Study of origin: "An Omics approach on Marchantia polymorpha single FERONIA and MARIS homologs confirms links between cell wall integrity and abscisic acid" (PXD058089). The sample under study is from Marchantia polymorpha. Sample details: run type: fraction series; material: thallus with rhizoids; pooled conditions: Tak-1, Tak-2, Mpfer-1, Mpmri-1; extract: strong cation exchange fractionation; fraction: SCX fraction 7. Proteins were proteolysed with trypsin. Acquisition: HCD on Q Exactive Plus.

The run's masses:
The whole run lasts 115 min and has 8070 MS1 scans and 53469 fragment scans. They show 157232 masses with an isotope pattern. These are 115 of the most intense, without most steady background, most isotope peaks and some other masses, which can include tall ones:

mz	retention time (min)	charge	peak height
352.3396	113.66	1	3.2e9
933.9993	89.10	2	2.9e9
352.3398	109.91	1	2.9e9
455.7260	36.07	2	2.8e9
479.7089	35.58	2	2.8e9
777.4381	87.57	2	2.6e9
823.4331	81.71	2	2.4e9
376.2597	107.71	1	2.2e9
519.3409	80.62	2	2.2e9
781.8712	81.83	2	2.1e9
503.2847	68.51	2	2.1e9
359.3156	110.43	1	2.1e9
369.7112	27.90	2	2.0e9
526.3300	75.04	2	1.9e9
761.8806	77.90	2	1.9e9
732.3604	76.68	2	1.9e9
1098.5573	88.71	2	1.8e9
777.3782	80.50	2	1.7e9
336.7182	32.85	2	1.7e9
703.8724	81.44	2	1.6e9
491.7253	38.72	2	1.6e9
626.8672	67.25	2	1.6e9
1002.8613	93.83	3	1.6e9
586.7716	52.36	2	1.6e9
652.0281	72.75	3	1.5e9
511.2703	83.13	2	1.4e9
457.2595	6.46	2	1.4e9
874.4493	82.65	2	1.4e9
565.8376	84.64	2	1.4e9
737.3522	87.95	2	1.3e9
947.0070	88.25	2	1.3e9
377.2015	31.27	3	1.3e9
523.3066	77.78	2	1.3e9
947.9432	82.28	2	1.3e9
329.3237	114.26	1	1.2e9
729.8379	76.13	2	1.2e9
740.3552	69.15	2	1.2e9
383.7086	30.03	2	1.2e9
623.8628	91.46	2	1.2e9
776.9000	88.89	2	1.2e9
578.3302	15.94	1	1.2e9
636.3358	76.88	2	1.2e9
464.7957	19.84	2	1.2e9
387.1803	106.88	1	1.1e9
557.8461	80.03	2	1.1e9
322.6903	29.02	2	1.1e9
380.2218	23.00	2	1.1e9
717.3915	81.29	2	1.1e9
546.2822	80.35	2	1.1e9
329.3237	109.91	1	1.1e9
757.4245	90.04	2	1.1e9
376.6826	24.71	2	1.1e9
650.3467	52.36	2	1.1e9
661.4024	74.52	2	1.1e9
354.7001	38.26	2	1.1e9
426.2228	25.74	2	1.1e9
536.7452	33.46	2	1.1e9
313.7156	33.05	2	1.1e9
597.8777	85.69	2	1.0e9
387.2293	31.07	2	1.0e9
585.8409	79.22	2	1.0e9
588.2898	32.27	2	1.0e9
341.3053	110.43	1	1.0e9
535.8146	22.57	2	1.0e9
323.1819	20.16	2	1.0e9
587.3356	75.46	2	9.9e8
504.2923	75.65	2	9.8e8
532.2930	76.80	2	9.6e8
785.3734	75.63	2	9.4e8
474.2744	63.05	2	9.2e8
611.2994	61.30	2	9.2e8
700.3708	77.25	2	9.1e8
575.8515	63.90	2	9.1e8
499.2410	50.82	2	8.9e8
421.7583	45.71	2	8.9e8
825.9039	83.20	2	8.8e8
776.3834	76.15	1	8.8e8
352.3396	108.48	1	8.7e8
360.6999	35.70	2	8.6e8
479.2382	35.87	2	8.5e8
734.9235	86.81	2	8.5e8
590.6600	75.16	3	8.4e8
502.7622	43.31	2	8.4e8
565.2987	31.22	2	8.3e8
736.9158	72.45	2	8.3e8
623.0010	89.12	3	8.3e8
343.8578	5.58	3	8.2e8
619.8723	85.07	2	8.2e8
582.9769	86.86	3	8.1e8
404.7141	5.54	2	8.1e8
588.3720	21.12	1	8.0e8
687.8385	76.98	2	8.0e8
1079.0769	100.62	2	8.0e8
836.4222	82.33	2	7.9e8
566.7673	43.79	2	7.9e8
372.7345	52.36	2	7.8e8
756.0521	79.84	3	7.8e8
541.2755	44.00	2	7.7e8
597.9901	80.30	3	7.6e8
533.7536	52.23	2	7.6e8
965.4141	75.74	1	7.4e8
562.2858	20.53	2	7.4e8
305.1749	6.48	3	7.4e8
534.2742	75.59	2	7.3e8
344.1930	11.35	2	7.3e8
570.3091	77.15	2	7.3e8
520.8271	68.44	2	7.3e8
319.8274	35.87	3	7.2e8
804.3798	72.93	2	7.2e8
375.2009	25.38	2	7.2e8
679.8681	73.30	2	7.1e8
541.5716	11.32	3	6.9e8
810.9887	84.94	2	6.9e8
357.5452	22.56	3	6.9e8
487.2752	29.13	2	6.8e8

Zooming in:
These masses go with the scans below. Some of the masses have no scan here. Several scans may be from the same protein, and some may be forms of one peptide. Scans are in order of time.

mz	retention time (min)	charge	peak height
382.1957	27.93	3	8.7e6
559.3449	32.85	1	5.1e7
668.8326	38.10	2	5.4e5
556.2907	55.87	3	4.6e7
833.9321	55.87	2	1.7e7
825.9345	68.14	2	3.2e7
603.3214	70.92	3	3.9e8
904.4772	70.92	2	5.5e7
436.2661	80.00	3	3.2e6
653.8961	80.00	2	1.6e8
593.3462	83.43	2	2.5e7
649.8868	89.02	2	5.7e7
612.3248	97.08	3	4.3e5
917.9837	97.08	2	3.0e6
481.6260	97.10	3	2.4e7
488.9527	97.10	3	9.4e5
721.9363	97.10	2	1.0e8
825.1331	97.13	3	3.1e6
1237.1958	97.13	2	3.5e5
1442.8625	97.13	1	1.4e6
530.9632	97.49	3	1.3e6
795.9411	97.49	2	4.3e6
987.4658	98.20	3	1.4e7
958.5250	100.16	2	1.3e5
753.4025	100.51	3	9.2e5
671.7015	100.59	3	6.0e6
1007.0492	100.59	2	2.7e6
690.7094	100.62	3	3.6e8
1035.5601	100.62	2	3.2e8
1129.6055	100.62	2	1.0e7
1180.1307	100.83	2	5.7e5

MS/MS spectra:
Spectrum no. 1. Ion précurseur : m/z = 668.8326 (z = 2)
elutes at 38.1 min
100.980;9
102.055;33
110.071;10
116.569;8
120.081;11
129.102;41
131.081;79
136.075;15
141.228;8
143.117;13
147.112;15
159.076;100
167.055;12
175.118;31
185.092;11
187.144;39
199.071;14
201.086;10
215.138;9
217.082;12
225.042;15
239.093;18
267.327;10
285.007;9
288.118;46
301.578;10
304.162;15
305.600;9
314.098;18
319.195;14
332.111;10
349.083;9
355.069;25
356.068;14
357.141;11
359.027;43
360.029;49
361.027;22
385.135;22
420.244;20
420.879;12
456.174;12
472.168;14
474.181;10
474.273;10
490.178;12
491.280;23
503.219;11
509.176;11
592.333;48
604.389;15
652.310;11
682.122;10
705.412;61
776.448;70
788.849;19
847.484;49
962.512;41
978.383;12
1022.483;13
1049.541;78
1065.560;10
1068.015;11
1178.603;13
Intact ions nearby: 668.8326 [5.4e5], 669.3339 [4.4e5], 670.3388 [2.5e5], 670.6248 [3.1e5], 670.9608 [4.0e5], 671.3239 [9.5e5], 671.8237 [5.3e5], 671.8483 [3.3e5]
Peak annotations:
- y1 +K, 147.112
- y3 +TA, 319.195
- y4 +T, 420.244
- y5 +A, 491.280
- y6 +T, 592.333
- y7 +L, 705.412
- y8 +A, 776.448
- y9 +A, 847.484
- y10 +D, 962.512
- y11 +S, 1049.541
- b2 +SA, 159.076
- b3 +E, 288.118
- b5 +SD, 490.178
- y1-H2O, 129.102
- b4-H2O, 357.141
- b5-H2O, 472.168
- a2, 131.081
- internal LT-CO, 187.144
- internal ES-H2O, 199.071
- internal AE, 201.086
- internal LT, 215.138
- internal ES, 217.082
- immonium E, 102.055
Peptide matches:
1. SAESDAALTATTAK | 99%

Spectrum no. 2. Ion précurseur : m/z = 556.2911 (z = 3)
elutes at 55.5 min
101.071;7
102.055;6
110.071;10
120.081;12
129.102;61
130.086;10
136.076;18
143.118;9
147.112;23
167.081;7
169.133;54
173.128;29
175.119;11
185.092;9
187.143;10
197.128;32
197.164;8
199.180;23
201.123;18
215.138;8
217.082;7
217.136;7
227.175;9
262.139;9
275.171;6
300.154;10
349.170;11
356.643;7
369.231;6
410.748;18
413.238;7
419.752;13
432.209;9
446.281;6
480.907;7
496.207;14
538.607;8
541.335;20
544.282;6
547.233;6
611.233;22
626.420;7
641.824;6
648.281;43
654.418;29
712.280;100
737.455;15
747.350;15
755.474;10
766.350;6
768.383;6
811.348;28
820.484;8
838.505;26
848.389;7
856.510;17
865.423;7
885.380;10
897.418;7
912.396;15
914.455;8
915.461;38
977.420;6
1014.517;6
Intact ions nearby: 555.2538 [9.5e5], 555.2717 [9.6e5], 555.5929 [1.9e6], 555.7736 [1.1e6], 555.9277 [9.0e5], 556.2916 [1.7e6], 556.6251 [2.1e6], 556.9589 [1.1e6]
Peak annotations:
- y1 +K, 147.112
- y2 +D, 262.139
- y3 +S, 349.170
- y4 +M[Oxidation], 496.207
- y5 +D, 611.233
- y6 +T, 712.280
- y6²⁺, 356.643
- y7 +V, 811.348
- y8 +T, 912.396
- b5, 541.335
- b6 +L, 654.418
- b8 +TT, 856.510
- y1-H2O, 129.102
- y1-NH3, 130.086
- y4-CH4SO, 432.209
- y5-CH4SO, 547.233
- y7-CH4SO, 747.350
- y12-NH3²⁺, 648.281
- b3-H2O²⁺, 169.133
- b7-H2O, 737.455
- b7-H2O²⁺, 369.231
- b8-H2O, 838.505
- b8-H2O²⁺, 419.752
- a6, 626.420
- internal TV-CO, 173.128
- internal LT-CO, 187.143
- internal LT-H2O, 197.128
- internal II-CO, 199.180
- internal TV, 201.123
- internal LT, 215.138
- internal TD, 217.082
- internal II, 227.175
- internal IEG, 300.154
- internal IIEG, 413.238
- immonium E, 102.055
Peptide matches:
1. KIIEGLTTVTDM[Oxidation]SDK | 99%

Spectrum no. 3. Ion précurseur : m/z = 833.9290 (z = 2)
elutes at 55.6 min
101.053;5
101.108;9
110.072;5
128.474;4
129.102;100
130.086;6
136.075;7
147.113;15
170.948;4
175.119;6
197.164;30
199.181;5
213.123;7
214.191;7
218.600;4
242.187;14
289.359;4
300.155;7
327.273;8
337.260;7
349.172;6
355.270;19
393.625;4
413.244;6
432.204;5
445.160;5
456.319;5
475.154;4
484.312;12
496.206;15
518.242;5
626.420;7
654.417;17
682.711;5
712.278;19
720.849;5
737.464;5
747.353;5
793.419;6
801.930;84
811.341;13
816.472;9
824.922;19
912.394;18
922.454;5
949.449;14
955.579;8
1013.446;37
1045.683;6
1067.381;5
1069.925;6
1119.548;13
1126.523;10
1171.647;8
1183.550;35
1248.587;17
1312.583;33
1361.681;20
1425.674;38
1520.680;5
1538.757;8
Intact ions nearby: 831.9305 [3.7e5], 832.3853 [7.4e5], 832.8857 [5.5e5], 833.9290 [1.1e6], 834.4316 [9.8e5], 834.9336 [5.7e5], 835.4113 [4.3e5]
Same neutral mass as scan 2, at another charge and at about the same time. Recurring here: scan 2's b6, y1, y3, y4, y6, y7 and y8.
Peak annotations:
- y1 +K, 147.113
- y3 +SD, 349.172
- y4 +M[Oxidation], 496.206
- y6 +TD, 712.278
- y7 +V, 811.341
- y8 +T, 912.394
- y9 +T, 1013.446
- y10 +L, 1126.523
- y11 +G, 1183.550
- y12 +E, 1312.583
- y13 +I, 1425.674
- y14 +I, 1538.757
- b2 +KI, 242.187
- b3 +I, 355.270
- b4 +E, 484.312
- b6 +GL, 654.417
- b9 +TTV, 955.579
- b11 +TD, 1171.647
- y1-H2O, 129.102
- y1-NH3, 130.086
- y7-CH4SO, 747.353
- y9-CH4SO, 949.449
- y11-CH4SO, 1119.548
- y12-CH4SO, 1248.587
- y13-CH4SO, 1361.681
- b3-H2O, 337.260
- a1, 101.108
- a2, 214.191
- a3, 327.273
- a4, 456.319
- a6, 626.420
- precursor-CH4SO²⁺, 801.930
- precursor-H2O²⁺, 824.922
- internal IEG, 300.155
Peptide matches:
1. KIIEGLTTVTDM[Oxidation]SDK | 99%

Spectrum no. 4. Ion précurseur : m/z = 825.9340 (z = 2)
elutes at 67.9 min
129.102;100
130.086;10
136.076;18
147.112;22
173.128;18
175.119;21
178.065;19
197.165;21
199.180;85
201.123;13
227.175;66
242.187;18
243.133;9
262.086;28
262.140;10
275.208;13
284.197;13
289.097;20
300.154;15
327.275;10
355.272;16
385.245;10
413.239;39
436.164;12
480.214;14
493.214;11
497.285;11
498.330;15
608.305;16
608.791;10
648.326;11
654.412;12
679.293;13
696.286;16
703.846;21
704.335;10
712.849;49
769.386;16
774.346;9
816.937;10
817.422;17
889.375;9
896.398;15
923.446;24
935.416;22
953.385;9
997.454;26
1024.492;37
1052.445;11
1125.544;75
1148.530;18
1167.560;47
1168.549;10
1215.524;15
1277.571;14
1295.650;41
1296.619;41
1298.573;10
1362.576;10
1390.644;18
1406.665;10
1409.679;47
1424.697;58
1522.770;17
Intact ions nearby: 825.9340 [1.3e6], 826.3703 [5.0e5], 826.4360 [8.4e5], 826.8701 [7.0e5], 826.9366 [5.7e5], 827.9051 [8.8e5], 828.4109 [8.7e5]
Peak annotations: none
Peptide matches: unknown

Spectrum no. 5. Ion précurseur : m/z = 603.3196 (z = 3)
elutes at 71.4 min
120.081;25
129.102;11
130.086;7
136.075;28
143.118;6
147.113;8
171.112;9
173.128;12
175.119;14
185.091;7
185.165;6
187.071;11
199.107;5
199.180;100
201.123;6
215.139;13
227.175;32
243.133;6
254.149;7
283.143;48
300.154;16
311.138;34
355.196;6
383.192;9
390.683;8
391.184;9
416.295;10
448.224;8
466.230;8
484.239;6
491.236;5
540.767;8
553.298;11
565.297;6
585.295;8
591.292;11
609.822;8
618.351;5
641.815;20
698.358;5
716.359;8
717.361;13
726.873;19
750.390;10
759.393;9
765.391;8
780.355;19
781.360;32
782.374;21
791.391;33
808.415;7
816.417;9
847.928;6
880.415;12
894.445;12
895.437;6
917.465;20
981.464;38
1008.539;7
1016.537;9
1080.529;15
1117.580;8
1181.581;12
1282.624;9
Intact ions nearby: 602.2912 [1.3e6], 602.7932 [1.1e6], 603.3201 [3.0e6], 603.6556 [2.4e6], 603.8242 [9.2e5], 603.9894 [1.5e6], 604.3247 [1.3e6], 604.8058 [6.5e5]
Peak annotations:
- y1 +R, 175.119
- y3 +KL, 416.295
- y5 +SD, 618.351
- y6 +M[Oxidation], 765.391
- y7 +D, 880.415
- y8 +T, 981.464
- y8²⁺, 491.236
- y9 +V, 1080.529
- y9²⁺, 540.767
- y10 +T, 1181.581
- y10²⁺, 591.292
- y11 +T, 1282.624
- y11²⁺, 641.815
- y12²⁺ +L, 698.358
- y13²⁺ +G, 726.873
- y14²⁺ +E, 791.391
- y15²⁺ +I, 847.928
- b2 +II, 227.175
- y7-CH4SO, 816.417
- y8-CH4SO, 917.465
- y9-CH4SO, 1016.537
- y10-CH4SO, 1117.580
- y14-CH4SO²⁺, 759.393
- y14-H2O²⁺, 782.374
- b15-H2O²⁺, 808.415
- a2, 199.180
- internal GL-CO, 143.118
- internal GL, 171.112
- internal TV-CO, 173.128
- internal EG, 187.071
- internal TV, 201.123
- internal LT, 215.139
- internal IE, 243.133
- internal IEG, 300.154
Peptide matches:
1. IIEGLTTVTDM[Oxidation]SDKLR | 99%

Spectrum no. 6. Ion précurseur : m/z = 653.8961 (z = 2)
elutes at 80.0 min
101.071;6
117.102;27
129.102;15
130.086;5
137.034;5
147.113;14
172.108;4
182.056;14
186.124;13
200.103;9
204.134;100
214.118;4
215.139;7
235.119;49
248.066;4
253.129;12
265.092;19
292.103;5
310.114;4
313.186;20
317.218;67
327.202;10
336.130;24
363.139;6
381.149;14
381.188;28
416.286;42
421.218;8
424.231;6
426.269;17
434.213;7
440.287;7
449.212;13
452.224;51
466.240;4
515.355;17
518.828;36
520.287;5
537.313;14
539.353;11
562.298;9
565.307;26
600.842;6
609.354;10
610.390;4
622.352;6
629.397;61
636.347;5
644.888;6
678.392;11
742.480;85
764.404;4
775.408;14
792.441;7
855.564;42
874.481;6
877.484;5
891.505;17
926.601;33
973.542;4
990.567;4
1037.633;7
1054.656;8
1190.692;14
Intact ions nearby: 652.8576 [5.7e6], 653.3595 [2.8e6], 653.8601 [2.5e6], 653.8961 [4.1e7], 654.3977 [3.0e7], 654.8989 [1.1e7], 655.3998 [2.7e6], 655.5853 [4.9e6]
Peak annotations:
- y1 +K, 147.113
- y2 +G, 204.134
- y3 +I, 317.218
- y4 +V, 416.286
- y5 +V, 515.355
- y6 +N, 629.397
- y7 +L, 742.480
- y8 +L, 855.564
- y9 +A, 926.601
- y10 +Q, 1054.656
- b2 +VH[Oxidation], 253.129
- b3 +Q, 381.188
- b4 +A, 452.224
- b5 +L, 565.307
- b6 +L, 678.392
- b7 +N, 792.441
- b8 +V, 891.505
- b9 +V, 990.567
- y1-H2O, 129.102
- y1-NH3, 130.086
- y2-H2O, 186.124
- y10-NH3, 1037.633
- y11-NH3, 1190.692
- b2-H2O, 235.119
- b4-H2O, 434.213
- b7-NH3, 775.408
- b8-NH3, 874.481
- b9-NH3, 973.542
- a4, 424.231
- a5, 537.313
- precursor-H2O²⁺, 644.888
- internal QA-CO, 172.108
- internal QA, 200.103
- internal NV, 214.118
- internal QAL, 313.186
- internal LNV, 327.202
- internal QALL, 426.269
- internal LLNV, 440.287
- internal H[Oxidation]QAL, 466.240
- immonium Q, 101.071
Peptide matches:
1. VH[Oxidation]QALLNVVIGK | 75%

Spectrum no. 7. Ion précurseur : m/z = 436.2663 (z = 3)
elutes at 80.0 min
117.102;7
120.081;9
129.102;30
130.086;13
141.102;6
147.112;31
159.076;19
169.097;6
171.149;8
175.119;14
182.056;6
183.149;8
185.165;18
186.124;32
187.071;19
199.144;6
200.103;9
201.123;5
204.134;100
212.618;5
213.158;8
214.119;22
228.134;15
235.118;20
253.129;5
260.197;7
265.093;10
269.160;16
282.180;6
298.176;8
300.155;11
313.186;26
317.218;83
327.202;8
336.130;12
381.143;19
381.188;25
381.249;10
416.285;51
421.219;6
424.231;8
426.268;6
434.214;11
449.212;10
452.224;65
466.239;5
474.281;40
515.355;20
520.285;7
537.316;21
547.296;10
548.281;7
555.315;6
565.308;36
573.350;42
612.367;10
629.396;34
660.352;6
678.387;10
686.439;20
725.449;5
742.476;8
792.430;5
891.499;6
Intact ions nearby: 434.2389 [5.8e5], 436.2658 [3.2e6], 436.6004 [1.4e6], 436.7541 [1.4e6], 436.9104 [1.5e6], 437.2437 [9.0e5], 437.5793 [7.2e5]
Peak annotations:
- y1 +K, 147.112
- y2 +G, 204.134
- y3 +I, 317.218
- y4 +V, 416.285
- y5 +V, 515.355
- y6 +N, 629.396
- y7 +L, 742.476
- b2 +VH[Oxidation], 253.129
- b3 +Q, 381.188
- b4 +A, 452.224
- b5 +L, 565.308
- b6 +L, 678.387
- b7 +N, 792.430
- b8 +V, 891.499
- y1-H2O, 129.102
- y1-NH3, 130.086
- y2-H2O, 186.124
- y6-NH3, 612.367
- y7-NH3, 725.449
- b2-H2O, 235.118
- b4-H2O, 434.214
- b5-H2O, 547.296
- b5-NH3, 548.281
- a4, 424.231
- a5, 537.316
- internal VV-CO, 171.149
- internal VI-CO, 185.165
- internal VV, 199.144
- internal QA, 200.103
- internal VI, 213.158
- internal NV, 214.119
- internal LN, 228.134
- internal QAL, 313.186
- internal LNV, 327.202
- internal QALL, 426.268
- internal H[Oxidation]QAL, 466.239
Peptide matches:
1. VH[Oxidation]QALLNVVIGK | 75%

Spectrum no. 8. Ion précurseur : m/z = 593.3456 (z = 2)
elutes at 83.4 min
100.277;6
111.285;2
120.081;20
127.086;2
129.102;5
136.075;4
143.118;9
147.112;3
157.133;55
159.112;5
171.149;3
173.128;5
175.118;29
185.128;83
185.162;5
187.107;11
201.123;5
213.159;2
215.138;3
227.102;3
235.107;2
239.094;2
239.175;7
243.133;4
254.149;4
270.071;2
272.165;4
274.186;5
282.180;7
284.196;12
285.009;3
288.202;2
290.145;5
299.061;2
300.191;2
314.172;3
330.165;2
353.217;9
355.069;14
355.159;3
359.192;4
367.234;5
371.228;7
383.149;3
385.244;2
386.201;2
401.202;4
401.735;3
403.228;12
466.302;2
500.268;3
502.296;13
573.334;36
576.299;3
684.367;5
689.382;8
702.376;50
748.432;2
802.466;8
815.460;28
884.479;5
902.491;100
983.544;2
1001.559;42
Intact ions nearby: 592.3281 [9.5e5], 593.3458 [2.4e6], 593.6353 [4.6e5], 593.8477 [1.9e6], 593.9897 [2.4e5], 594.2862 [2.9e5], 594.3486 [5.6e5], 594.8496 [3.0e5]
Peak annotations:
- y1 +R, 175.118
- y2 +D, 290.145
- y3 +I, 403.228
- y4 +V, 502.296
- y5 +A, 573.334
- y6 +E, 702.376
- y7 +L, 815.460
- y8 +S, 902.491
- y9 +V, 1001.559
- b2 +AL, 185.128
- b3 +V, 284.196
- b4 +S, 371.228
- y3-NH3, 386.201
- y6-H2O, 684.367
- y8-H2O, 884.479
- y9-H2O, 983.544
- b4-H2O, 353.217
- b5-H2O, 466.302
- a2, 157.133
- internal VS-CO, 159.112
- internal SL-CO, 173.128
- internal LV-CO, 185.162
- internal VS, 187.107
- internal SL, 201.123
- internal LV, 213.159
- internal LE-CO, 215.138
- internal LE, 243.133
- internal LVS-H2O, 282.180
- internal LVS, 300.191
- internal LEA, 314.172
- internal SLE, 330.165
- internal SLEA, 401.202
Peptide matches:
1. ALVSLEAVIDR | 99%

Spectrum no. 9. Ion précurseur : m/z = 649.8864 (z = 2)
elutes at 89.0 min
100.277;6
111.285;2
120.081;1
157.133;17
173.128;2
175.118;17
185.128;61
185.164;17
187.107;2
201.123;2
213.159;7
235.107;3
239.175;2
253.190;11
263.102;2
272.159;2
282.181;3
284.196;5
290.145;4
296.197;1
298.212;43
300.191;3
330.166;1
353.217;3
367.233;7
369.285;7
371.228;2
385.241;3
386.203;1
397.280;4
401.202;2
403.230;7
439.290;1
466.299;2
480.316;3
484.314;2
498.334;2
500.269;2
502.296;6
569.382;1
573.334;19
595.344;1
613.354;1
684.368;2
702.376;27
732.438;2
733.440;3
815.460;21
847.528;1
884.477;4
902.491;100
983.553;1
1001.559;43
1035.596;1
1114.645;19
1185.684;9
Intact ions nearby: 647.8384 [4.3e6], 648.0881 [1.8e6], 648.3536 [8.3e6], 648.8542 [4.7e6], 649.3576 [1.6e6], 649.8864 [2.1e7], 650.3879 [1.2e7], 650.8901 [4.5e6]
Compared with scan 8, this peptide measures about 113.08 Da heavier. Recurring here: that scan's y2, y3, y4, y5, y6, y7, y8 and y9. Moved by the same mass: that scan's b2 to 298.212 (b3 here), b3 to 397.280 (b4 here), b4 to 484.314 (b5 here).
Peak annotations:
- y1 +R, 175.118
- y2 +D, 290.145
- y3 +I, 403.230
- y4 +V, 502.296
- y5 +A, 573.334
- y6 +E, 702.376
- y7 +L, 815.460
- y8 +S, 902.491
- y9 +V, 1001.559
- y10 +L, 1114.645
- y11 +A, 1185.684
- b2 +IA, 185.128
- b3 +L, 298.212
- b4 +V, 397.280
- b5 +S, 484.314
- y3-NH3, 386.203
- y6-H2O, 684.368
- y8-H2O, 884.477
- y9-H2O, 983.553
- b5-H2O, 466.299
- a2, 157.133
- a4, 369.285
- internal SL-CO, 173.128
- internal LV-CO, 185.164
- internal VS, 187.107
- internal SL, 201.123
- internal LV, 213.159
- internal LVS-H2O, 282.181
- internal ALV, 284.196
- internal LVS, 300.191
- internal SLE, 330.166
- internal ALVS, 371.228
- internal SLEA, 401.202
Peptide matches:
1. IALVSLEAVIDR | 99%

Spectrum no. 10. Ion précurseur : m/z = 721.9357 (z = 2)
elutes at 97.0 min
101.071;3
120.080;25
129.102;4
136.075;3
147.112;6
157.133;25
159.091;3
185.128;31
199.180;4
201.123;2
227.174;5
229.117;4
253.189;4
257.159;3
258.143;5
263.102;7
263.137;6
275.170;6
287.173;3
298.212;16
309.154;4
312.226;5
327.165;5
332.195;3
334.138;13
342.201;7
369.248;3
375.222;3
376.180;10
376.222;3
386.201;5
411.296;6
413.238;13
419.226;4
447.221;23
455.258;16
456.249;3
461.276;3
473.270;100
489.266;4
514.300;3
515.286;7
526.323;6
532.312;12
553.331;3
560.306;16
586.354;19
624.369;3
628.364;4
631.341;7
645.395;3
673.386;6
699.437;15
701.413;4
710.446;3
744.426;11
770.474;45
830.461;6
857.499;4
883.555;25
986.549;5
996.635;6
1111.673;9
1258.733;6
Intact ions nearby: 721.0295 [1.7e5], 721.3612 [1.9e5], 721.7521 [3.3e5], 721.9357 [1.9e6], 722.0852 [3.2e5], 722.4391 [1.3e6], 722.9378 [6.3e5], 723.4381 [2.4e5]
Peak annotations:
- y1 +K, 147.112
- y2 +Q, 275.170
- y4 +PT, 473.270
- y5 +I, 586.354
- y6 +L, 699.437
- y7 +A, 770.474
- y8 +I, 883.555
- y9 +L, 996.635
- y10 +D, 1111.673
- y11 +F, 1258.733
- b2 +LA, 185.128
- b3 +F, 332.195
- b4 +D, 447.221
- b5 +L, 560.306
- b6 +I, 673.386
- b7 +A, 744.426
- y1-H2O, 129.102
- y2-H2O, 257.159
- y2-NH3, 258.143
- y4-H2O, 455.258
- a2, 157.133
- a4, 419.226
- a5, 532.312
- a6, 645.395
- internal LI-CO, 199.180
- internal DL-CO, 201.123
- internal LI, 227.174
- internal DL, 229.117
- internal FD, 263.102
- internal LIA, 298.212
- internal PTQ-H2O, 309.154
- internal PTQ, 327.165
- internal AFD, 334.138
- internal DLI, 342.201
- internal LIAL, 411.296
- internal DLIA, 413.238
- internal FDLI, 489.266
- immonium Q, 101.071
- immonium F, 120.080
Peptide matches:
1. LAFDLIALIPTQK | 99%

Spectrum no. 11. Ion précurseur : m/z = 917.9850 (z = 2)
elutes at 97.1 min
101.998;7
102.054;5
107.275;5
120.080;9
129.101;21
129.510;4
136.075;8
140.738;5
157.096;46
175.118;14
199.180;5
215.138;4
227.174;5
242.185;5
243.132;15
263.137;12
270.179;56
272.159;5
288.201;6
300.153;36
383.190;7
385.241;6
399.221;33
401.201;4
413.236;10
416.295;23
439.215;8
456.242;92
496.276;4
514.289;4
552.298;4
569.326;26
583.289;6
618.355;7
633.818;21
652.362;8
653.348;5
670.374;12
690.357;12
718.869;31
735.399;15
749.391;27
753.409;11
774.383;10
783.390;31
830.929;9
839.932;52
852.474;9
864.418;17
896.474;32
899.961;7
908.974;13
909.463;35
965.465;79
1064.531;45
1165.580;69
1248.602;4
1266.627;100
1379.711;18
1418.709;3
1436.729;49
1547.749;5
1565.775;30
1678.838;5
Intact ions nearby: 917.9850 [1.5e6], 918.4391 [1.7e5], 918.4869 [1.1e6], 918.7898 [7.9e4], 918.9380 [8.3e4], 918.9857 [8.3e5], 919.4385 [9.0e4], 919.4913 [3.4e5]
Against scan 5, the neutral mass is about 27.02 Da heavier. Recurring here: scan 5's y1, y3 and y5.
Peak annotations:
- y1 +R, 175.118
- y2 +L, 288.201
- y3 +K, 416.295
- y5 +SD, 618.355
- y6 +M, 749.391
- y7 +D, 864.418
- y8 +T, 965.465
- y9 +V, 1064.531
- y10 +T, 1165.580
- y10²⁺, 583.289
- y11 +T, 1266.627
- y11²⁺, 633.818
- y12 +L, 1379.711
- y12²⁺, 690.357
- y13 +G, 1436.729
- y13²⁺, 718.869
- y14 +E, 1565.775
- y14²⁺, 783.390
- y15²⁺ +I, 839.932
- b1 +[Carbamyl]-I, 157.096
- b2 +I, 270.179
- b3 +E, 399.221
- b4 +G, 456.242
- b5 +L, 569.326
- b6 +T, 670.374
- b14, 1547.749
- b14²⁺, 774.383
- y13-H2O, 1418.709
- b6-H2O, 652.362
- b7-H2O, 753.409
- b8-H2O, 852.474
- a1, 129.101
- a2, 242.185
- precursor-H2O²⁺, 908.974
- precursor-NH3²⁺, 909.463
- internal LT, 215.138
- internal IE, 243.132
- internal GLT, 272.159
- internal IEG, 300.153
- internal EGLT, 401.201
- internal IEGL, 413.236
- immonium E, 102.054
Peptide matches:
1. [Carbamyl]-IIEGLTTVTDMSDKLR | 85%

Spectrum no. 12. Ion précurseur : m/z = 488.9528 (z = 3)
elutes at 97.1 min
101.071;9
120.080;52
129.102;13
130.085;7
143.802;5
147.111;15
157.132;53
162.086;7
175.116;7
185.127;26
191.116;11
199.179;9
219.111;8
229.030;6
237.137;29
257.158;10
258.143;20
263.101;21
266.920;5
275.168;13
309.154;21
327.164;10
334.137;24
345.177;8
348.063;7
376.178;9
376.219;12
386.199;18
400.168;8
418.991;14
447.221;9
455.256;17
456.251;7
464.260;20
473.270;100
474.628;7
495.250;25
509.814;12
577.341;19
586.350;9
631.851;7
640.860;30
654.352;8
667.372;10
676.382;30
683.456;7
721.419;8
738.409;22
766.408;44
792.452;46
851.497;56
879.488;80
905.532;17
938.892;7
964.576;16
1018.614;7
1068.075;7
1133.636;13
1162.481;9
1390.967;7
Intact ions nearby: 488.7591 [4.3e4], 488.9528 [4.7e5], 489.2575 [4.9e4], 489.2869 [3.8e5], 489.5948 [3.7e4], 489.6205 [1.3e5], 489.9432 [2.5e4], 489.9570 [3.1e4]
Peak annotations: none
Peptide matches: no reliable match

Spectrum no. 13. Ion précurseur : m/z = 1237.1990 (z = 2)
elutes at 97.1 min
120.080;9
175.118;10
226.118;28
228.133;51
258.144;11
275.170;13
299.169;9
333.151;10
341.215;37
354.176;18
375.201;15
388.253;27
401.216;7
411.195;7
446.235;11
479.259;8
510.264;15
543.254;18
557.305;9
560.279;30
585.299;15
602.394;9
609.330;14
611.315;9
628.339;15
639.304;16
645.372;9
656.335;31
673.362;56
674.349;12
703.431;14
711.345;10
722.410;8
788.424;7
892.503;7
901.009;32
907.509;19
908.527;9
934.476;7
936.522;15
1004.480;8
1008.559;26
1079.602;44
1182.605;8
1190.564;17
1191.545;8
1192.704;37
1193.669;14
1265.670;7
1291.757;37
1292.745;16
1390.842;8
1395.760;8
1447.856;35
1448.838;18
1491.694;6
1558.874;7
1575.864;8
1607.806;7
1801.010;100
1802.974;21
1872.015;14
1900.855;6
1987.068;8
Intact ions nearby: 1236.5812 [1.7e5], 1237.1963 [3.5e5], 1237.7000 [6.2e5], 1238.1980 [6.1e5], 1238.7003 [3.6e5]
Peak annotations:
- y2 +QK, 275.170
- y3 +I, 388.253
- y5 +TI, 602.394
- y6 +T, 703.431
- y8 +GF, 907.509
- y9 +T, 1008.559
- y10 +A, 1079.602
- y11 +I, 1192.704
- y12 +V, 1291.757
- y13 +V, 1390.842
- y14 +G, 1447.856
- y17 +PQQ, 1801.010
- y17²⁺, 901.009
- y18²⁺ +A, 936.522
- b2 +IN, 228.133
- b3 +I, 341.215
- b6 +FNA, 673.362
- b11, 1182.605
- b18, 1872.015
- y2-NH3, 258.144
- y15-NH3, 1558.874
- y17-NH3²⁺, 892.503
- b5-NH3, 585.299
- b6-NH3, 656.335
- a6, 645.372
- internal PQ, 226.118
- internal FNA, 333.151
- internal PQQ, 354.176
- internal NIF, 375.201
- internal NAPQ, 411.195
- internal IFNA, 446.235
- internal PQQGV, 510.264
- internal PQQGVV, 609.330
- immonium F, 120.080
Peptide matches:
1. INIFNAPQQGVVIATGFTTIIQK | 99%

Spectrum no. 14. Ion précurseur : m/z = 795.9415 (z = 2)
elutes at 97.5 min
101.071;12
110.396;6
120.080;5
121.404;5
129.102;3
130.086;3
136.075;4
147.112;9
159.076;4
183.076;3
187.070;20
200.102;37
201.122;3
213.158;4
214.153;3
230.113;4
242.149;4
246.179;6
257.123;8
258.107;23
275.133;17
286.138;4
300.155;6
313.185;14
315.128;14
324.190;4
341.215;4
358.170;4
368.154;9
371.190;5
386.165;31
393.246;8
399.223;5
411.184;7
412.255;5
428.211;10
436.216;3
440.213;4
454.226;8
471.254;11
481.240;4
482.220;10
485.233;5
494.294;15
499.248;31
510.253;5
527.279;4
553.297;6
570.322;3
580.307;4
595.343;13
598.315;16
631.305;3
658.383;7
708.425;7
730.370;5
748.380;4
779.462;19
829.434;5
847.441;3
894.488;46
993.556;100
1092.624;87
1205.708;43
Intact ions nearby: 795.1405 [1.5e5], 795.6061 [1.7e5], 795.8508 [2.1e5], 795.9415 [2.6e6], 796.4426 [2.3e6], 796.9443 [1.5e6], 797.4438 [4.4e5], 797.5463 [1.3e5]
Peak annotations:
- y1 +K, 147.112
- y2 +V, 246.179
- y3 +F, 393.246
- y4 +T, 494.294
- y5 +T, 595.343
- y6 +L, 708.425
- y7 +A, 779.462
- y8 +D, 894.488
- y9 +V, 993.556
- y10 +V, 1092.624
- y11 +L, 1205.708
- b2 +AD, 187.070
- b3 +A, 258.107
- b4 +Q, 386.165
- b5 +L, 499.248
- b6 +V, 598.315
- y1-H2O, 129.102
- y1-NH3, 130.086
- y12-H2O²⁺, 658.383
- b4-H2O, 368.154
- b5-H2O, 481.240
- b5-NH3, 482.220
- b6-H2O, 580.307
- a2, 159.076
- a3, 230.113
- a4, 358.170
- a5, 471.254
- a6, 570.322
- internal AQ, 200.102
- internal LV, 213.158
- internal QL-CO, 214.153
- internal QL, 242.149
- internal VDA, 286.138
- internal DAL, 300.155
- internal AQL, 313.185
- internal DAQ, 315.128
- internal QLV, 341.215
- internal VDAL, 399.223
- internal AQLV, 412.255
- internal DAQL, 428.211
- immonium Q, 101.071
- immonium F, 120.080
Peptide matches:
1. ADAQLVVDALTTFVK | 99%

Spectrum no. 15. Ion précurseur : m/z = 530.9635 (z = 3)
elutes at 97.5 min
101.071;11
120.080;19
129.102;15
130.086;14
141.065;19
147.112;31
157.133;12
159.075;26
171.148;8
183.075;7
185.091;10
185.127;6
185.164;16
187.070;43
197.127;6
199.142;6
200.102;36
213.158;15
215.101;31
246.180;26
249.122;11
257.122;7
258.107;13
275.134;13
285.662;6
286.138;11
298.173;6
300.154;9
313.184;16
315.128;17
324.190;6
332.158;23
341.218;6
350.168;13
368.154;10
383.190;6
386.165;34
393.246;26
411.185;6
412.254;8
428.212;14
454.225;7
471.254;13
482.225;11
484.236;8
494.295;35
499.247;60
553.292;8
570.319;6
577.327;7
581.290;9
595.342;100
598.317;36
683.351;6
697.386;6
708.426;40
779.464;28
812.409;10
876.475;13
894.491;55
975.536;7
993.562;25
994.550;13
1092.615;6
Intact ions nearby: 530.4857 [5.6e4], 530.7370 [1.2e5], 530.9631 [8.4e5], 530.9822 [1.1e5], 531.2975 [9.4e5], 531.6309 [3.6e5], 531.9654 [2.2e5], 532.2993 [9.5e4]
The same neutral mass as scan 14, at another charge and at about the same time. The peaks in common include that scan's y3, y4, y5, y6, y7, y8, y9 and y10.
Peak annotations:
- y1 +K, 147.112
- y2 +V, 246.180
- y3 +F, 393.246
- y3²⁺, 197.127
- y4 +T, 494.295
- y5 +T, 595.342
- y5²⁺, 298.173
- y6 +L, 708.426
- y7 +A, 779.464
- y8 +D, 894.491
- y9 +V, 993.562
- y10 +V, 1092.615
- b2 +AD, 187.070
- b3 +A, 258.107
- b4 +Q, 386.165
- b5 +L, 499.247
- b6 +V, 598.317
- b7 +V, 697.386
- b8 +D, 812.409
- y1-H2O, 129.102
- y1-NH3, 130.086
- y5-H2O, 577.327
- y8-H2O, 876.475
- y9-H2O, 975.536
- b4-H2O, 368.154
- b5-NH3, 482.225
- b6-NH3, 581.290
- a2, 159.075
- a5, 471.254
- a6, 570.319
- internal AL-CO, 157.133
- internal VV-CO, 171.148
- internal AL, 185.127
- internal LV-CO, 185.164
- internal VV, 199.142
- internal AQ, 200.102
- internal LV, 213.158
- internal VD, 215.101
- internal TF, 249.122
- internal VDA, 286.138
- internal DAL, 300.154
- internal AQL, 313.184
- internal DAQ, 315.128
- internal TTF-H2O, 332.158
- internal QLV, 341.218
- internal TTF, 350.168
- internal AQLV, 412.254
- internal DAQL, 428.212
- immonium Q, 101.071
- immonium F, 120.080
Peptide matches:
1. ADAQLVVDALTTFVK | 99%

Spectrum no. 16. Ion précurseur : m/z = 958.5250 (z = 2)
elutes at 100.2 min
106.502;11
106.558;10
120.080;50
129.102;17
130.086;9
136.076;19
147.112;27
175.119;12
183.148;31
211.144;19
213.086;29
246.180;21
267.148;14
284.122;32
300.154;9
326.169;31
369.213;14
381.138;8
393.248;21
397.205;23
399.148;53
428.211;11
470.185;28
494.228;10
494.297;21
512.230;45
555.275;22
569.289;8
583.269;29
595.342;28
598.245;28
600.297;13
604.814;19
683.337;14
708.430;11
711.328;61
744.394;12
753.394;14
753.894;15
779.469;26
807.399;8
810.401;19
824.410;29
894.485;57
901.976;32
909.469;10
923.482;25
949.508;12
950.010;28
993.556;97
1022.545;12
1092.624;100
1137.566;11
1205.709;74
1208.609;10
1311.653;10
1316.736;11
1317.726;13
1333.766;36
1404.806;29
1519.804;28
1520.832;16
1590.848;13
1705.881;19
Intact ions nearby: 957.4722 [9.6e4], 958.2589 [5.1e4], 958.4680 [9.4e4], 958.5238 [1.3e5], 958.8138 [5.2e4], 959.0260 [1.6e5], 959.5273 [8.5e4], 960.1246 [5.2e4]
Relative to scan 15, the neutral mass is about 325.17 Da heavier. The peaks in common include that scan's y3, y4, y5, y6, y7, y8, y9 and y10. Moved by the same mass: that scan's b2 to 512.230 (b5 here), b3 to 583.269 (b6 here), b4 to 711.328 (b7 here), b5 to 824.410 (b8 here), b6 to 923.482 (b9 here).
Peak annotations:
- y1 +K, 147.112
- y2 +V, 246.180
- y3 +F, 393.248
- y4 +T, 494.297
- y5 +T, 595.342
- y6 +L, 708.430
- y7 +A, 779.469
- y8 +D, 894.485
- y9 +V, 993.556
- y10 +V, 1092.624
- y11 +L, 1205.709
- y12 +Q, 1333.766
- y13 +A, 1404.806
- y16 +DAD, 1705.881
- y17²⁺ +P, 901.976
- b2 +LP, 211.144
- b3 +D, 326.169
- b4 +A, 397.205
- b5 +D, 512.230
- b6 +A, 583.269
- b7 +Q, 711.328
- b8 +L, 824.410
- b9 +V, 923.482
- b10 +V, 1022.545
- b11 +D, 1137.566
- b12 +A, 1208.609
- y1-H2O, 129.102
- y1-NH3, 130.086
- y12-NH3, 1316.736
- a2, 183.148
- a4, 369.213
- a6, 555.275
- a7, 683.337
- precursor-H2O²⁺, 949.508
- precursor-NH3²⁺, 950.010
- internal PD, 213.086
- internal PDA, 284.122
- internal DAL, 300.154
- internal PDAD, 399.148
- internal DAQL, 428.211
- internal PDADA, 470.185
- internal PDADAQ, 598.245
- immonium F, 120.080
Peptide matches:
1. LPDADAQLVVDALTTFVK | 99%

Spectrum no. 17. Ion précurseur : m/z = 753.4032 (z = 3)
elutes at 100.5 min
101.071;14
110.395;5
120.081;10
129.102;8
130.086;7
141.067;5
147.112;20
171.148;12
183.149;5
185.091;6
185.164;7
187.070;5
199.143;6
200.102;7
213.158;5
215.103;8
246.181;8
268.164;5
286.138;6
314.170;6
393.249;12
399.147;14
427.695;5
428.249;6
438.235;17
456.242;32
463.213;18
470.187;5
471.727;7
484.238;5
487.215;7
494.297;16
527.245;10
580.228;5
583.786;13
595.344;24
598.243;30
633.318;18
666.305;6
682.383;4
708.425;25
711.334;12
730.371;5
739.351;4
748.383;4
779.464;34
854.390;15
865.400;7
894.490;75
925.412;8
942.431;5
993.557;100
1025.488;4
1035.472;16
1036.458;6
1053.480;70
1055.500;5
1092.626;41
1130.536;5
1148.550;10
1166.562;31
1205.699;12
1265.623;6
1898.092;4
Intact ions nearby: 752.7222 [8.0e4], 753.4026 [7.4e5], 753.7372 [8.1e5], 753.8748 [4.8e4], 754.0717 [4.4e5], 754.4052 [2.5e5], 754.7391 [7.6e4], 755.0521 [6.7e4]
Compared with scan 16, the neutral mass is about 342.15 Da heavier. The peaks in common include that scan's y4, y5, y6, y7, y8, y9, y10 and y11. Shifted by that mass: that scan's b4 to 739.351 (b8 here), b5 to 854.390 (b9 here), b6 to 925.412 (b10 here), b7 to 1053.480 (b11 here), b8 to 1166.562 (b12 here).
Peak annotations:
- y1 +K, 147.112
- y2 +V, 246.181
- y3 +F, 393.249
- y4 +T, 494.297
- y5 +T, 595.344
- y6 +L, 708.425
- y7 +A, 779.464
- y8 +D, 894.490
- y9 +V, 993.557
- y10 +V, 1092.626
- y11 +L, 1205.699
- b5, 456.242
- b8 +PDA, 739.351
- b9 +D, 854.390
- b10 +A, 925.412
- b11 +Q, 1053.480
- b12 +L, 1166.562
- b13 +V, 1265.623
- y1-H2O, 129.102
- y1-NH3, 130.086
- b5-H2O, 438.235
- b11-H2O, 1035.472
- b11-NH3, 1036.458
- b12-H2O, 1148.550
- a5, 428.249
- a11, 1025.488
- internal VV-CO, 171.148
- internal LV-CO, 185.164
- internal DA, 187.070
- internal VV, 199.143
- internal AQ, 200.102
- internal LV, 213.158
- internal VD, 215.103
- internal GPL, 268.164
- internal VDA, 286.138
- internal VVD, 314.170
- internal PDAD, 399.147
- internal PDADA, 470.187
- internal PDADAQ, 598.243
- immonium Q, 101.071
- immonium F, 120.081
Peptide matches:
1. TSGPLPDADAQLVVDALTTFVK | 99%

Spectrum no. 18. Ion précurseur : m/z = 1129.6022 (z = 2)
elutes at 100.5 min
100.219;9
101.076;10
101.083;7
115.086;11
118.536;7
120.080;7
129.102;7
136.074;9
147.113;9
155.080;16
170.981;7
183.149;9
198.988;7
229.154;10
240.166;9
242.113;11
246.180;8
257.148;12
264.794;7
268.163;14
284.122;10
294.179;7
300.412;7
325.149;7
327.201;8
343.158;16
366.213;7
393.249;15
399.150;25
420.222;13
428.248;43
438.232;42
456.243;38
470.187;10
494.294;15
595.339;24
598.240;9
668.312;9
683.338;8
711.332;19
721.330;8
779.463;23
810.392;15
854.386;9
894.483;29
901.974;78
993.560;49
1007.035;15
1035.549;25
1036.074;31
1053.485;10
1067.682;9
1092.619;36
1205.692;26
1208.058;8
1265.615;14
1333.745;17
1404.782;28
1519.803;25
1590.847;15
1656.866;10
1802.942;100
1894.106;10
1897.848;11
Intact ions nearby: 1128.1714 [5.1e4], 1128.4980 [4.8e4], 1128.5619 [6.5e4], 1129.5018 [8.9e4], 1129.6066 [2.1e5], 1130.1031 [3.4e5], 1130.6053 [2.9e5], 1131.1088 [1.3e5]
Same neutral mass as scan 17, at another charge and at about the same time. Recurring here: scan 17's y3, y4, y5, y7, y8, y9, y10 and y11.
Peak annotations:
- y1 +K, 147.113
- y2 +V, 246.180
- y3 +F, 393.249
- y4 +T, 494.294
- y5 +T, 595.339
- y7 +AL, 779.463
- y8 +D, 894.483
- y9 +V, 993.560
- y10 +V, 1092.619
- y11 +L, 1205.692
- y12 +Q, 1333.745
- y13 +A, 1404.782
- y14 +D, 1519.803
- y15 +A, 1590.847
- y17 +PD, 1802.942
- y17²⁺, 901.974
- y19²⁺ +PL, 1007.035
- y20²⁺ +G, 1035.549
- b4, 343.158
- b5 +L, 456.243
- b7 +PD, 668.312
- b9 +AD, 854.386
- b11 +AQ, 1053.485
- b13 +LV, 1265.615
- y1-H2O, 129.102
- y2-NH3, 229.154
- b4-H2O, 325.149
- b5-H2O, 438.232
- a5, 428.248
- internal GP, 155.080
- internal SGP, 242.113
- internal GPL, 268.163
- internal PDA, 284.122
- internal PDAD, 399.150
- internal PDADA, 470.187
- internal PDADAQ, 598.240
- immonium F, 120.080
Peptide matches:
1. TSGPLPDADAQLVVDALTTFVK | 99%

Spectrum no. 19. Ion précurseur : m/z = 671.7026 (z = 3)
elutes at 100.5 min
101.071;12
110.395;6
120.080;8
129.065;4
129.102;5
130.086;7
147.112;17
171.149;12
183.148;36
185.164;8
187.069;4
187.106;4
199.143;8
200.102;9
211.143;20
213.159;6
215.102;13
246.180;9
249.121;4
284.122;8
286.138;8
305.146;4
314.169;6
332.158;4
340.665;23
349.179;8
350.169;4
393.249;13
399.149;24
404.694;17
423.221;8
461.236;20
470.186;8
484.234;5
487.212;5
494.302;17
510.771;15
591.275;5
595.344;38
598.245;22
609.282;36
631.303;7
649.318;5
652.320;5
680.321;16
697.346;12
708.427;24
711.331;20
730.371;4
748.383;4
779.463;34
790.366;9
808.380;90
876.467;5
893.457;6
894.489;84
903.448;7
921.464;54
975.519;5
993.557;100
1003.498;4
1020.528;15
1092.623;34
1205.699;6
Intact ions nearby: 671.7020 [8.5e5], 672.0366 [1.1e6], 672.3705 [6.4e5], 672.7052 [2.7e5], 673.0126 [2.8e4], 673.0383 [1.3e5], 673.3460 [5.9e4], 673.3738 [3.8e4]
Against scan 16, this peptide measures about 97.05 Da heavier. Shared peaks include scan 16's y4, y5, y6, y7, y8, y9, y10 and y11. Moved by the same mass: scan 16's b3 to 423.221 (b4 here), b5 to 609.282 (b6 here), b6 to 680.321 (b7 here), b7 to 808.380 (b8 here), b8 to 921.464 (b9 here).
Peak annotations:
- y1 +K, 147.112
- y2 +V, 246.180
- y3 +F, 393.249
- y4 +T, 494.302
- y5 +T, 595.344
- y6 +L, 708.427
- y7 +A, 779.463
- y8 +D, 894.489
- y9 +V, 993.557
- y10 +V, 1092.623
- y11 +L, 1205.699
- b2 +PL, 211.143
- b4 +PD, 423.221
- b6 +AD, 609.282
- b7 +A, 680.321
- b8 +Q, 808.380
- b9 +L, 921.464
- b10 +V, 1020.528
- y1-H2O, 129.102
- y1-NH3, 130.086
- y17-NH3²⁺, 893.457
- b6-H2O, 591.275
- b8-H2O, 790.366
- b9-H2O, 903.448
- b10-NH3, 1003.498
- a2, 183.148
- internal VV-CO, 171.149
- internal LV-CO, 185.164
- internal DA, 187.069
- internal VD-CO, 187.106
- internal VV, 199.143
- internal AQ, 200.102
- internal LV, 213.159
- internal VD, 215.102
- internal TF, 249.121
- internal PDA, 284.122
- internal VDA, 286.138
- internal VVD, 314.169
- internal TTF-H2O, 332.158
- internal TTF, 350.169
- internal PDAD, 399.149
- internal PDADA, 470.186
- internal PDADAQ, 598.245
- immonium Q, 101.071
- immonium F, 120.080
Peptide matches:
1. PLPDADAQLVVDALTTFVK | 99%

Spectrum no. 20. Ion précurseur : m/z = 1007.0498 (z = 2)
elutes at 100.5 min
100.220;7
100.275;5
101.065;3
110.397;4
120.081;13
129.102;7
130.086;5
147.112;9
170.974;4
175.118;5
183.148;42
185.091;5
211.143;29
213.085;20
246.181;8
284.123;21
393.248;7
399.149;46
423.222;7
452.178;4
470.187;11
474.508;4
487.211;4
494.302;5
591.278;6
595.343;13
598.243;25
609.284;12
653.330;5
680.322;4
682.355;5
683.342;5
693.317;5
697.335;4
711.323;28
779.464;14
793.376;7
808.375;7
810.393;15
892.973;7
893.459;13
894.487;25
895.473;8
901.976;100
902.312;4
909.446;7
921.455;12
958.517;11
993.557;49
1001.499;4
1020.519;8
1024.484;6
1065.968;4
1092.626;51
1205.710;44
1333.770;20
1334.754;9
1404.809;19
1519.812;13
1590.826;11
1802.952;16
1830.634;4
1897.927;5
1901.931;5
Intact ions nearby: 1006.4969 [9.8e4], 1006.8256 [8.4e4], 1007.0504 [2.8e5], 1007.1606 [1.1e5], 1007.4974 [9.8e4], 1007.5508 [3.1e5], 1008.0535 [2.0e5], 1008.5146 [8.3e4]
The same neutral mass as scan 19, in a different charge state and at about the same time. Recurring here: scan 19's y2, y3, y5, y7, y8, y9, y10 and y11.
Peak annotations:
- y1 +K, 147.112
- y2 +V, 246.181
- y3 +F, 393.248
- y5 +TT, 595.343
- y7 +AL, 779.464
- y8 +D, 894.487
- y9 +V, 993.557
- y10 +V, 1092.626
- y11 +L, 1205.710
- y12 +Q, 1333.770
- y13 +A, 1404.809
- y17, 1802.952
- y17²⁺, 901.976
- y18²⁺ +L, 958.517
- b2 +PL, 211.143
- b4 +PD, 423.222
- b6 +AD, 609.284
- b7 +A, 680.322
- b8 +Q, 808.375
- b9 +L, 921.455
- y1-H2O, 129.102
- y1-NH3, 130.086
- y17-H2O²⁺, 892.973
- y17-NH3²⁺, 893.459
- b6-H2O, 591.278
- a2, 183.148
- internal PD-CO, 185.091
- internal PD, 213.085
- internal PDA, 284.123
- internal PDAD, 399.149
- internal PDADA, 470.187
- internal PDADAQ, 598.243
- immonium F, 120.081
Peptide matches:
1. PLPDADAQLVVDALTTFVK | 99%

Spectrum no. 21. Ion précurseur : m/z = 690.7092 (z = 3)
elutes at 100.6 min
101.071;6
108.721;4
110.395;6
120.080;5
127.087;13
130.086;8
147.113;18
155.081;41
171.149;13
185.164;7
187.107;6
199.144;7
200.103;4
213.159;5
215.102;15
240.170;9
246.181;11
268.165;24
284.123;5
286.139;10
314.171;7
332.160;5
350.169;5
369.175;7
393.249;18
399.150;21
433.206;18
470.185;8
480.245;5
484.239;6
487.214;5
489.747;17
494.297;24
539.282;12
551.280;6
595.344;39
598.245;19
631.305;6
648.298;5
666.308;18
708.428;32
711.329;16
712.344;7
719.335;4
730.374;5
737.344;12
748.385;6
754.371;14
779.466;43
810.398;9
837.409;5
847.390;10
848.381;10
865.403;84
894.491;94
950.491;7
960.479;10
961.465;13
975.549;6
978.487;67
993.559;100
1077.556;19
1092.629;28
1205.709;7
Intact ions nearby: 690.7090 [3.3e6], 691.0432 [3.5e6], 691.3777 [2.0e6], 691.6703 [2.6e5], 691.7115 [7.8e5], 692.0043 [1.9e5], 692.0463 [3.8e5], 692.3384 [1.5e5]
Compared with scan 19, this peptide measures about 57.02 Da heavier. The two peak together, so the shorter may have broken off the longer in the ion source. Recurring here: that scan's y4, y5, y6, y7, y8, y9, y10 and y11. Shifted by that mass: that scan's b2 to 268.165 (b3 here), b4 to 480.245 (b5 here), b6 to 666.308 (b7 here), b7 to 737.344 (b8 here), b8 to 865.403 (b9 here).
Peak annotations:
- y1 +K, 147.113
- y2 +V, 246.181
- y3 +F, 393.249
- y4 +T, 494.297
- y5 +T, 595.344
- y6 +L, 708.428
- y7 +A, 779.466
- y8 +D, 894.491
- y9 +V, 993.559
- y10 +V, 1092.629
- y11 +L, 1205.709
- b2 +GP, 155.081
- b3 +L, 268.165
- b5 +PD, 480.245
- b6 +A, 551.280
- b7 +D, 666.308
- b8 +A, 737.344
- b9 +Q, 865.403
- b10 +L, 978.487
- b11 +V, 1077.556
- y1-NH3, 130.086
- y9-H2O, 975.549
- b7-H2O, 648.298
- b8-H2O, 719.335
- b9-H2O, 847.390
- b9-NH3, 848.381
- b10-H2O, 960.479
- b10-NH3, 961.465
- a2, 127.087
- a3, 240.170
- a9, 837.409
- a10, 950.491
- internal VV-CO, 171.149
- internal LV-CO, 185.164
- internal VD-CO, 187.107
- internal VV, 199.144
- internal AQ, 200.103
- internal LV, 213.159
- internal VD, 215.102
- internal PDA, 284.123
- internal VDA, 286.139
- internal VVD, 314.171
- internal TTF-H2O, 332.160
- internal TTF, 350.169
- internal PDAD, 399.150
- internal PDADA, 470.185
- internal PDADAQ, 598.245
- immonium Q, 101.071
- immonium F, 120.080
Peptide matches:
1. GPLPDADAQLVVDALTTFVK | 99%

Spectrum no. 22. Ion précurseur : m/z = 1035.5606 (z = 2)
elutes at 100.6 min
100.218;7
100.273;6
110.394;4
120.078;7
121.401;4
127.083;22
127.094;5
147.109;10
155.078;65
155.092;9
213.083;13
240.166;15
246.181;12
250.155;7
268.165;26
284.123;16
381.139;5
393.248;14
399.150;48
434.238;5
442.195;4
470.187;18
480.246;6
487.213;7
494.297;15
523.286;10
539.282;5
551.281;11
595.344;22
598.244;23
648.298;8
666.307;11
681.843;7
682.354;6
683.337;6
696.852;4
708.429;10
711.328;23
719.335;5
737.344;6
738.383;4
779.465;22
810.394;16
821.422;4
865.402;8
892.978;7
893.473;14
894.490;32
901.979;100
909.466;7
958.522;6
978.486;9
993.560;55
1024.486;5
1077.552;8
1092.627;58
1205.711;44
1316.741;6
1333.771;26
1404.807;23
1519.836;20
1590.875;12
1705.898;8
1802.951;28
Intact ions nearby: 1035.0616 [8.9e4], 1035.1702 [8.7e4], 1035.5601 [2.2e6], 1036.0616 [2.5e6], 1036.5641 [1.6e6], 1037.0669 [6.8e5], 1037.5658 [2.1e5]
The same neutral mass as scan 21, at another charge and at about the same time. The peaks in common include scan 21's y4, y5, y6, y7, y8, y9, y10 and y11.
Peak annotations:
- y2 +VK, 246.181
- y3 +F, 393.248
- y4 +T, 494.297
- y5 +T, 595.344
- y6 +L, 708.429
- y7 +A, 779.465
- y8 +D, 894.490
- y9 +V, 993.560
- y10 +V, 1092.627
- y11 +L, 1205.711
- y12 +Q, 1333.771
- y13 +A, 1404.807
- y14 +D, 1519.836
- y15 +A, 1590.875
- y16 +D, 1705.898
- y17 +P, 1802.951
- y17²⁺, 901.979
- y18²⁺ +L, 958.522
- b3 +GPL, 268.165
- b5 +PD, 480.246
- b6 +A, 551.281
- b7 +D, 666.307
- b8 +A, 737.344
- b9 +Q, 865.402
- b10 +L, 978.486
- b11 +V, 1077.552
- y12-NH3, 1316.741
- y17-H2O²⁺, 892.978
- y17-NH3²⁺, 893.473
- b3-H2O, 250.155
- b7-H2O, 648.298
- b8-H2O, 719.335
- a6, 523.286
- internal PDA, 284.123
- internal PDAD, 399.150
- internal PDADA, 470.187
- internal PDADAQ, 598.244
Peptide matches:
1. GPLPDADAQLVVDALTTFVK | 99%

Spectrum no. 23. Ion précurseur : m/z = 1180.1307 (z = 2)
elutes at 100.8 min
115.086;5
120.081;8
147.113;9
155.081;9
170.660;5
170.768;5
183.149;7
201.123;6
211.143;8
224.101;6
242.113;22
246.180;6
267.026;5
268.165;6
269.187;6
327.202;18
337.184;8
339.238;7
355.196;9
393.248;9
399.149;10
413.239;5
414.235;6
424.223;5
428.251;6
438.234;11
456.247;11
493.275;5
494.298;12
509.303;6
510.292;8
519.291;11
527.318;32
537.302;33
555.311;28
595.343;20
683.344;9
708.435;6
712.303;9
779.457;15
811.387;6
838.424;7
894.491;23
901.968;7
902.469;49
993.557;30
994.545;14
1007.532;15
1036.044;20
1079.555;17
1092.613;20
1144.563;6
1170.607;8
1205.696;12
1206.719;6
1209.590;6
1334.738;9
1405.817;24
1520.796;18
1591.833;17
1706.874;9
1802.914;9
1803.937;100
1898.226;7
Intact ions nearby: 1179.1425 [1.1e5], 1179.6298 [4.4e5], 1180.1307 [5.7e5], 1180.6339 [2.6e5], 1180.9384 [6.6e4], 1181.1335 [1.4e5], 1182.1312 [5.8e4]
Peak annotations:
- y1 +K, 147.113
- y2 +V, 246.180
- y3 +F, 393.248
- y4 +T, 494.298
- y5 +T, 595.343
- y6 +L, 708.435
- y7 +A, 779.457
- y8 +D, 894.491
- y9 +V, 993.557
- y10 +V, 1092.613
- y11 +L, 1205.696
- y12 +Q[Deamidated], 1334.738
- y13 +A, 1405.817
- y14 +D, 1520.796
- y15 +A, 1591.833
- y16 +D, 1706.874
- y17 +P, 1803.937
- y17²⁺, 902.469
- y19²⁺ +PL, 1007.532
- y20²⁺ +G, 1036.044
- y21²⁺ +S, 1079.555
- b2 +VT, 201.123
- b6, 555.311
- b9 +PDA, 838.424
- b5-H2O, 424.223
- b6-H2O, 537.302
- a6, 527.318
- precursor-H2O²⁺, 1170.607
- internal GP, 155.081
- internal PL-CO, 183.149
- internal PL, 211.143
- internal SGP-H2O, 224.101
- internal SGP, 242.113
- internal GPL, 268.165
- internal SGPL, 355.196
- internal PDAD, 399.149
- internal AQ[Deamidated]LV, 413.239
- immonium F, 120.081
Peptide matches:
1. VTSGPLPDADAQ[Deamidated]LVVDALTTFVK at M+1 | 90%

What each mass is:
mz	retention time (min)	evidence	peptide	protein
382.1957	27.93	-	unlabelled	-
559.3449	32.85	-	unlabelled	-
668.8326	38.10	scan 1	SAESDAALTATTAK	Uncharacterized protein (A0A2R6WC40)
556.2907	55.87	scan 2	KIIEGLTTVTDM[Oxidation]SDK	Uncharacterized protein (A0A2R6WC40)
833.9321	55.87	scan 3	KIIEGLTTVTDM[Oxidation]SDK	Uncharacterized protein (A0A2R6WC40)
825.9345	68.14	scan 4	unlabelled	-
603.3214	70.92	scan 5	IIEGLTTVTDM[Oxidation]SDKLR	Uncharacterized protein (A0A2R6WC40)
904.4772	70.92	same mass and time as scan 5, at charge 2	IIEGLTTVTDM[Oxidation]SDKLR	Uncharacterized protein (A0A2R6WC40)
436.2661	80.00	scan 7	VH[Oxidation]QALLNVVIGK (uncertain)	Uncharacterized protein (A0A2R6WC40), if the peptide is right
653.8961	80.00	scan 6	VH[Oxidation]QALLNVVIGK (uncertain)	Uncharacterized protein (A0A2R6WC40), if the peptide is right
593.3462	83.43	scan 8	ALVSLEAVIDR	Uncharacterized protein (A0A2R6WC40)
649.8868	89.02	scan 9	IALVSLEAVIDR	Uncharacterized protein (A0A2R6WC40)
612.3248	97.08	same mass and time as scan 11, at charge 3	[Carbamyl]-IIEGLTTVTDMSDKLR	Uncharacterized protein (A0A2R6WC40)
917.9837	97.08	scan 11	[Carbamyl]-IIEGLTTVTDMSDKLR	Uncharacterized protein (A0A2R6WC40)
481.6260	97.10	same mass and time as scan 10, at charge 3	LAFDLIALIPTQK	Uncharacterized protein (A0A2R6WC40)
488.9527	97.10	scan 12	unlabelled	-
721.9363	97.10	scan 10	LAFDLIALIPTQK	Uncharacterized protein (A0A2R6WC40)
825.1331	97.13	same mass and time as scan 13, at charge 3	INIFNAPQQGVVIATGFTTIIQK	Uncharacterized protein (A0A2R6WC40)
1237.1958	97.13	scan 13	INIFNAPQQGVVIATGFTTIIQK	Uncharacterized protein (A0A2R6WC40)
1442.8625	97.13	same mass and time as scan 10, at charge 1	LAFDLIALIPTQK	Uncharacterized protein (A0A2R6WC40)
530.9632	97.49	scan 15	ADAQLVVDALTTFVK	Uncharacterized protein (A0A2R6WC40)
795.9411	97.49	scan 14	ADAQLVVDALTTFVK	Uncharacterized protein (A0A2R6WC40)
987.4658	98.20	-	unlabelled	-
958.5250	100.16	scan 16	LPDADAQLVVDALTTFVK	Uncharacterized protein (A0A2R6WC40)
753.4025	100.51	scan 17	TSGPLPDADAQLVVDALTTFVK	Uncharacterized protein (A0A2R6WC40)
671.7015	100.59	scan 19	PLPDADAQLVVDALTTFVK	Uncharacterized protein (A0A2R6WC40)
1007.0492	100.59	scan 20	PLPDADAQLVVDALTTFVK	Uncharacterized protein (A0A2R6WC40)
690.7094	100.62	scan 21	GPLPDADAQLVVDALTTFVK	Uncharacterized protein (A0A2R6WC40)
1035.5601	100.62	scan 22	GPLPDADAQLVVDALTTFVK	Uncharacterized protein (A0A2R6WC40)
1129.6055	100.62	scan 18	TSGPLPDADAQLVVDALTTFVK	Uncharacterized protein (A0A2R6WC40)
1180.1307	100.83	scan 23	VTSGPLPDADAQ[Deamidated]LVVDALTTFVK at M+1	Uncharacterized protein (A0A2R6WC40)

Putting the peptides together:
- Scans 1, 2, 3, 5, 8, 9, 10, 11, 13, 14, 15, 16, 17, 18, 19, 20, 21, 22 and 23: 13 peptides of Uncharacterized protein (MARPO_0112s0050, A0A2R6WC40). These scans cover residues 268-290, 317-341, 381-397, 536-549 and 739-761 of its 1076 residues. Scans 6 and 7 may belong here too.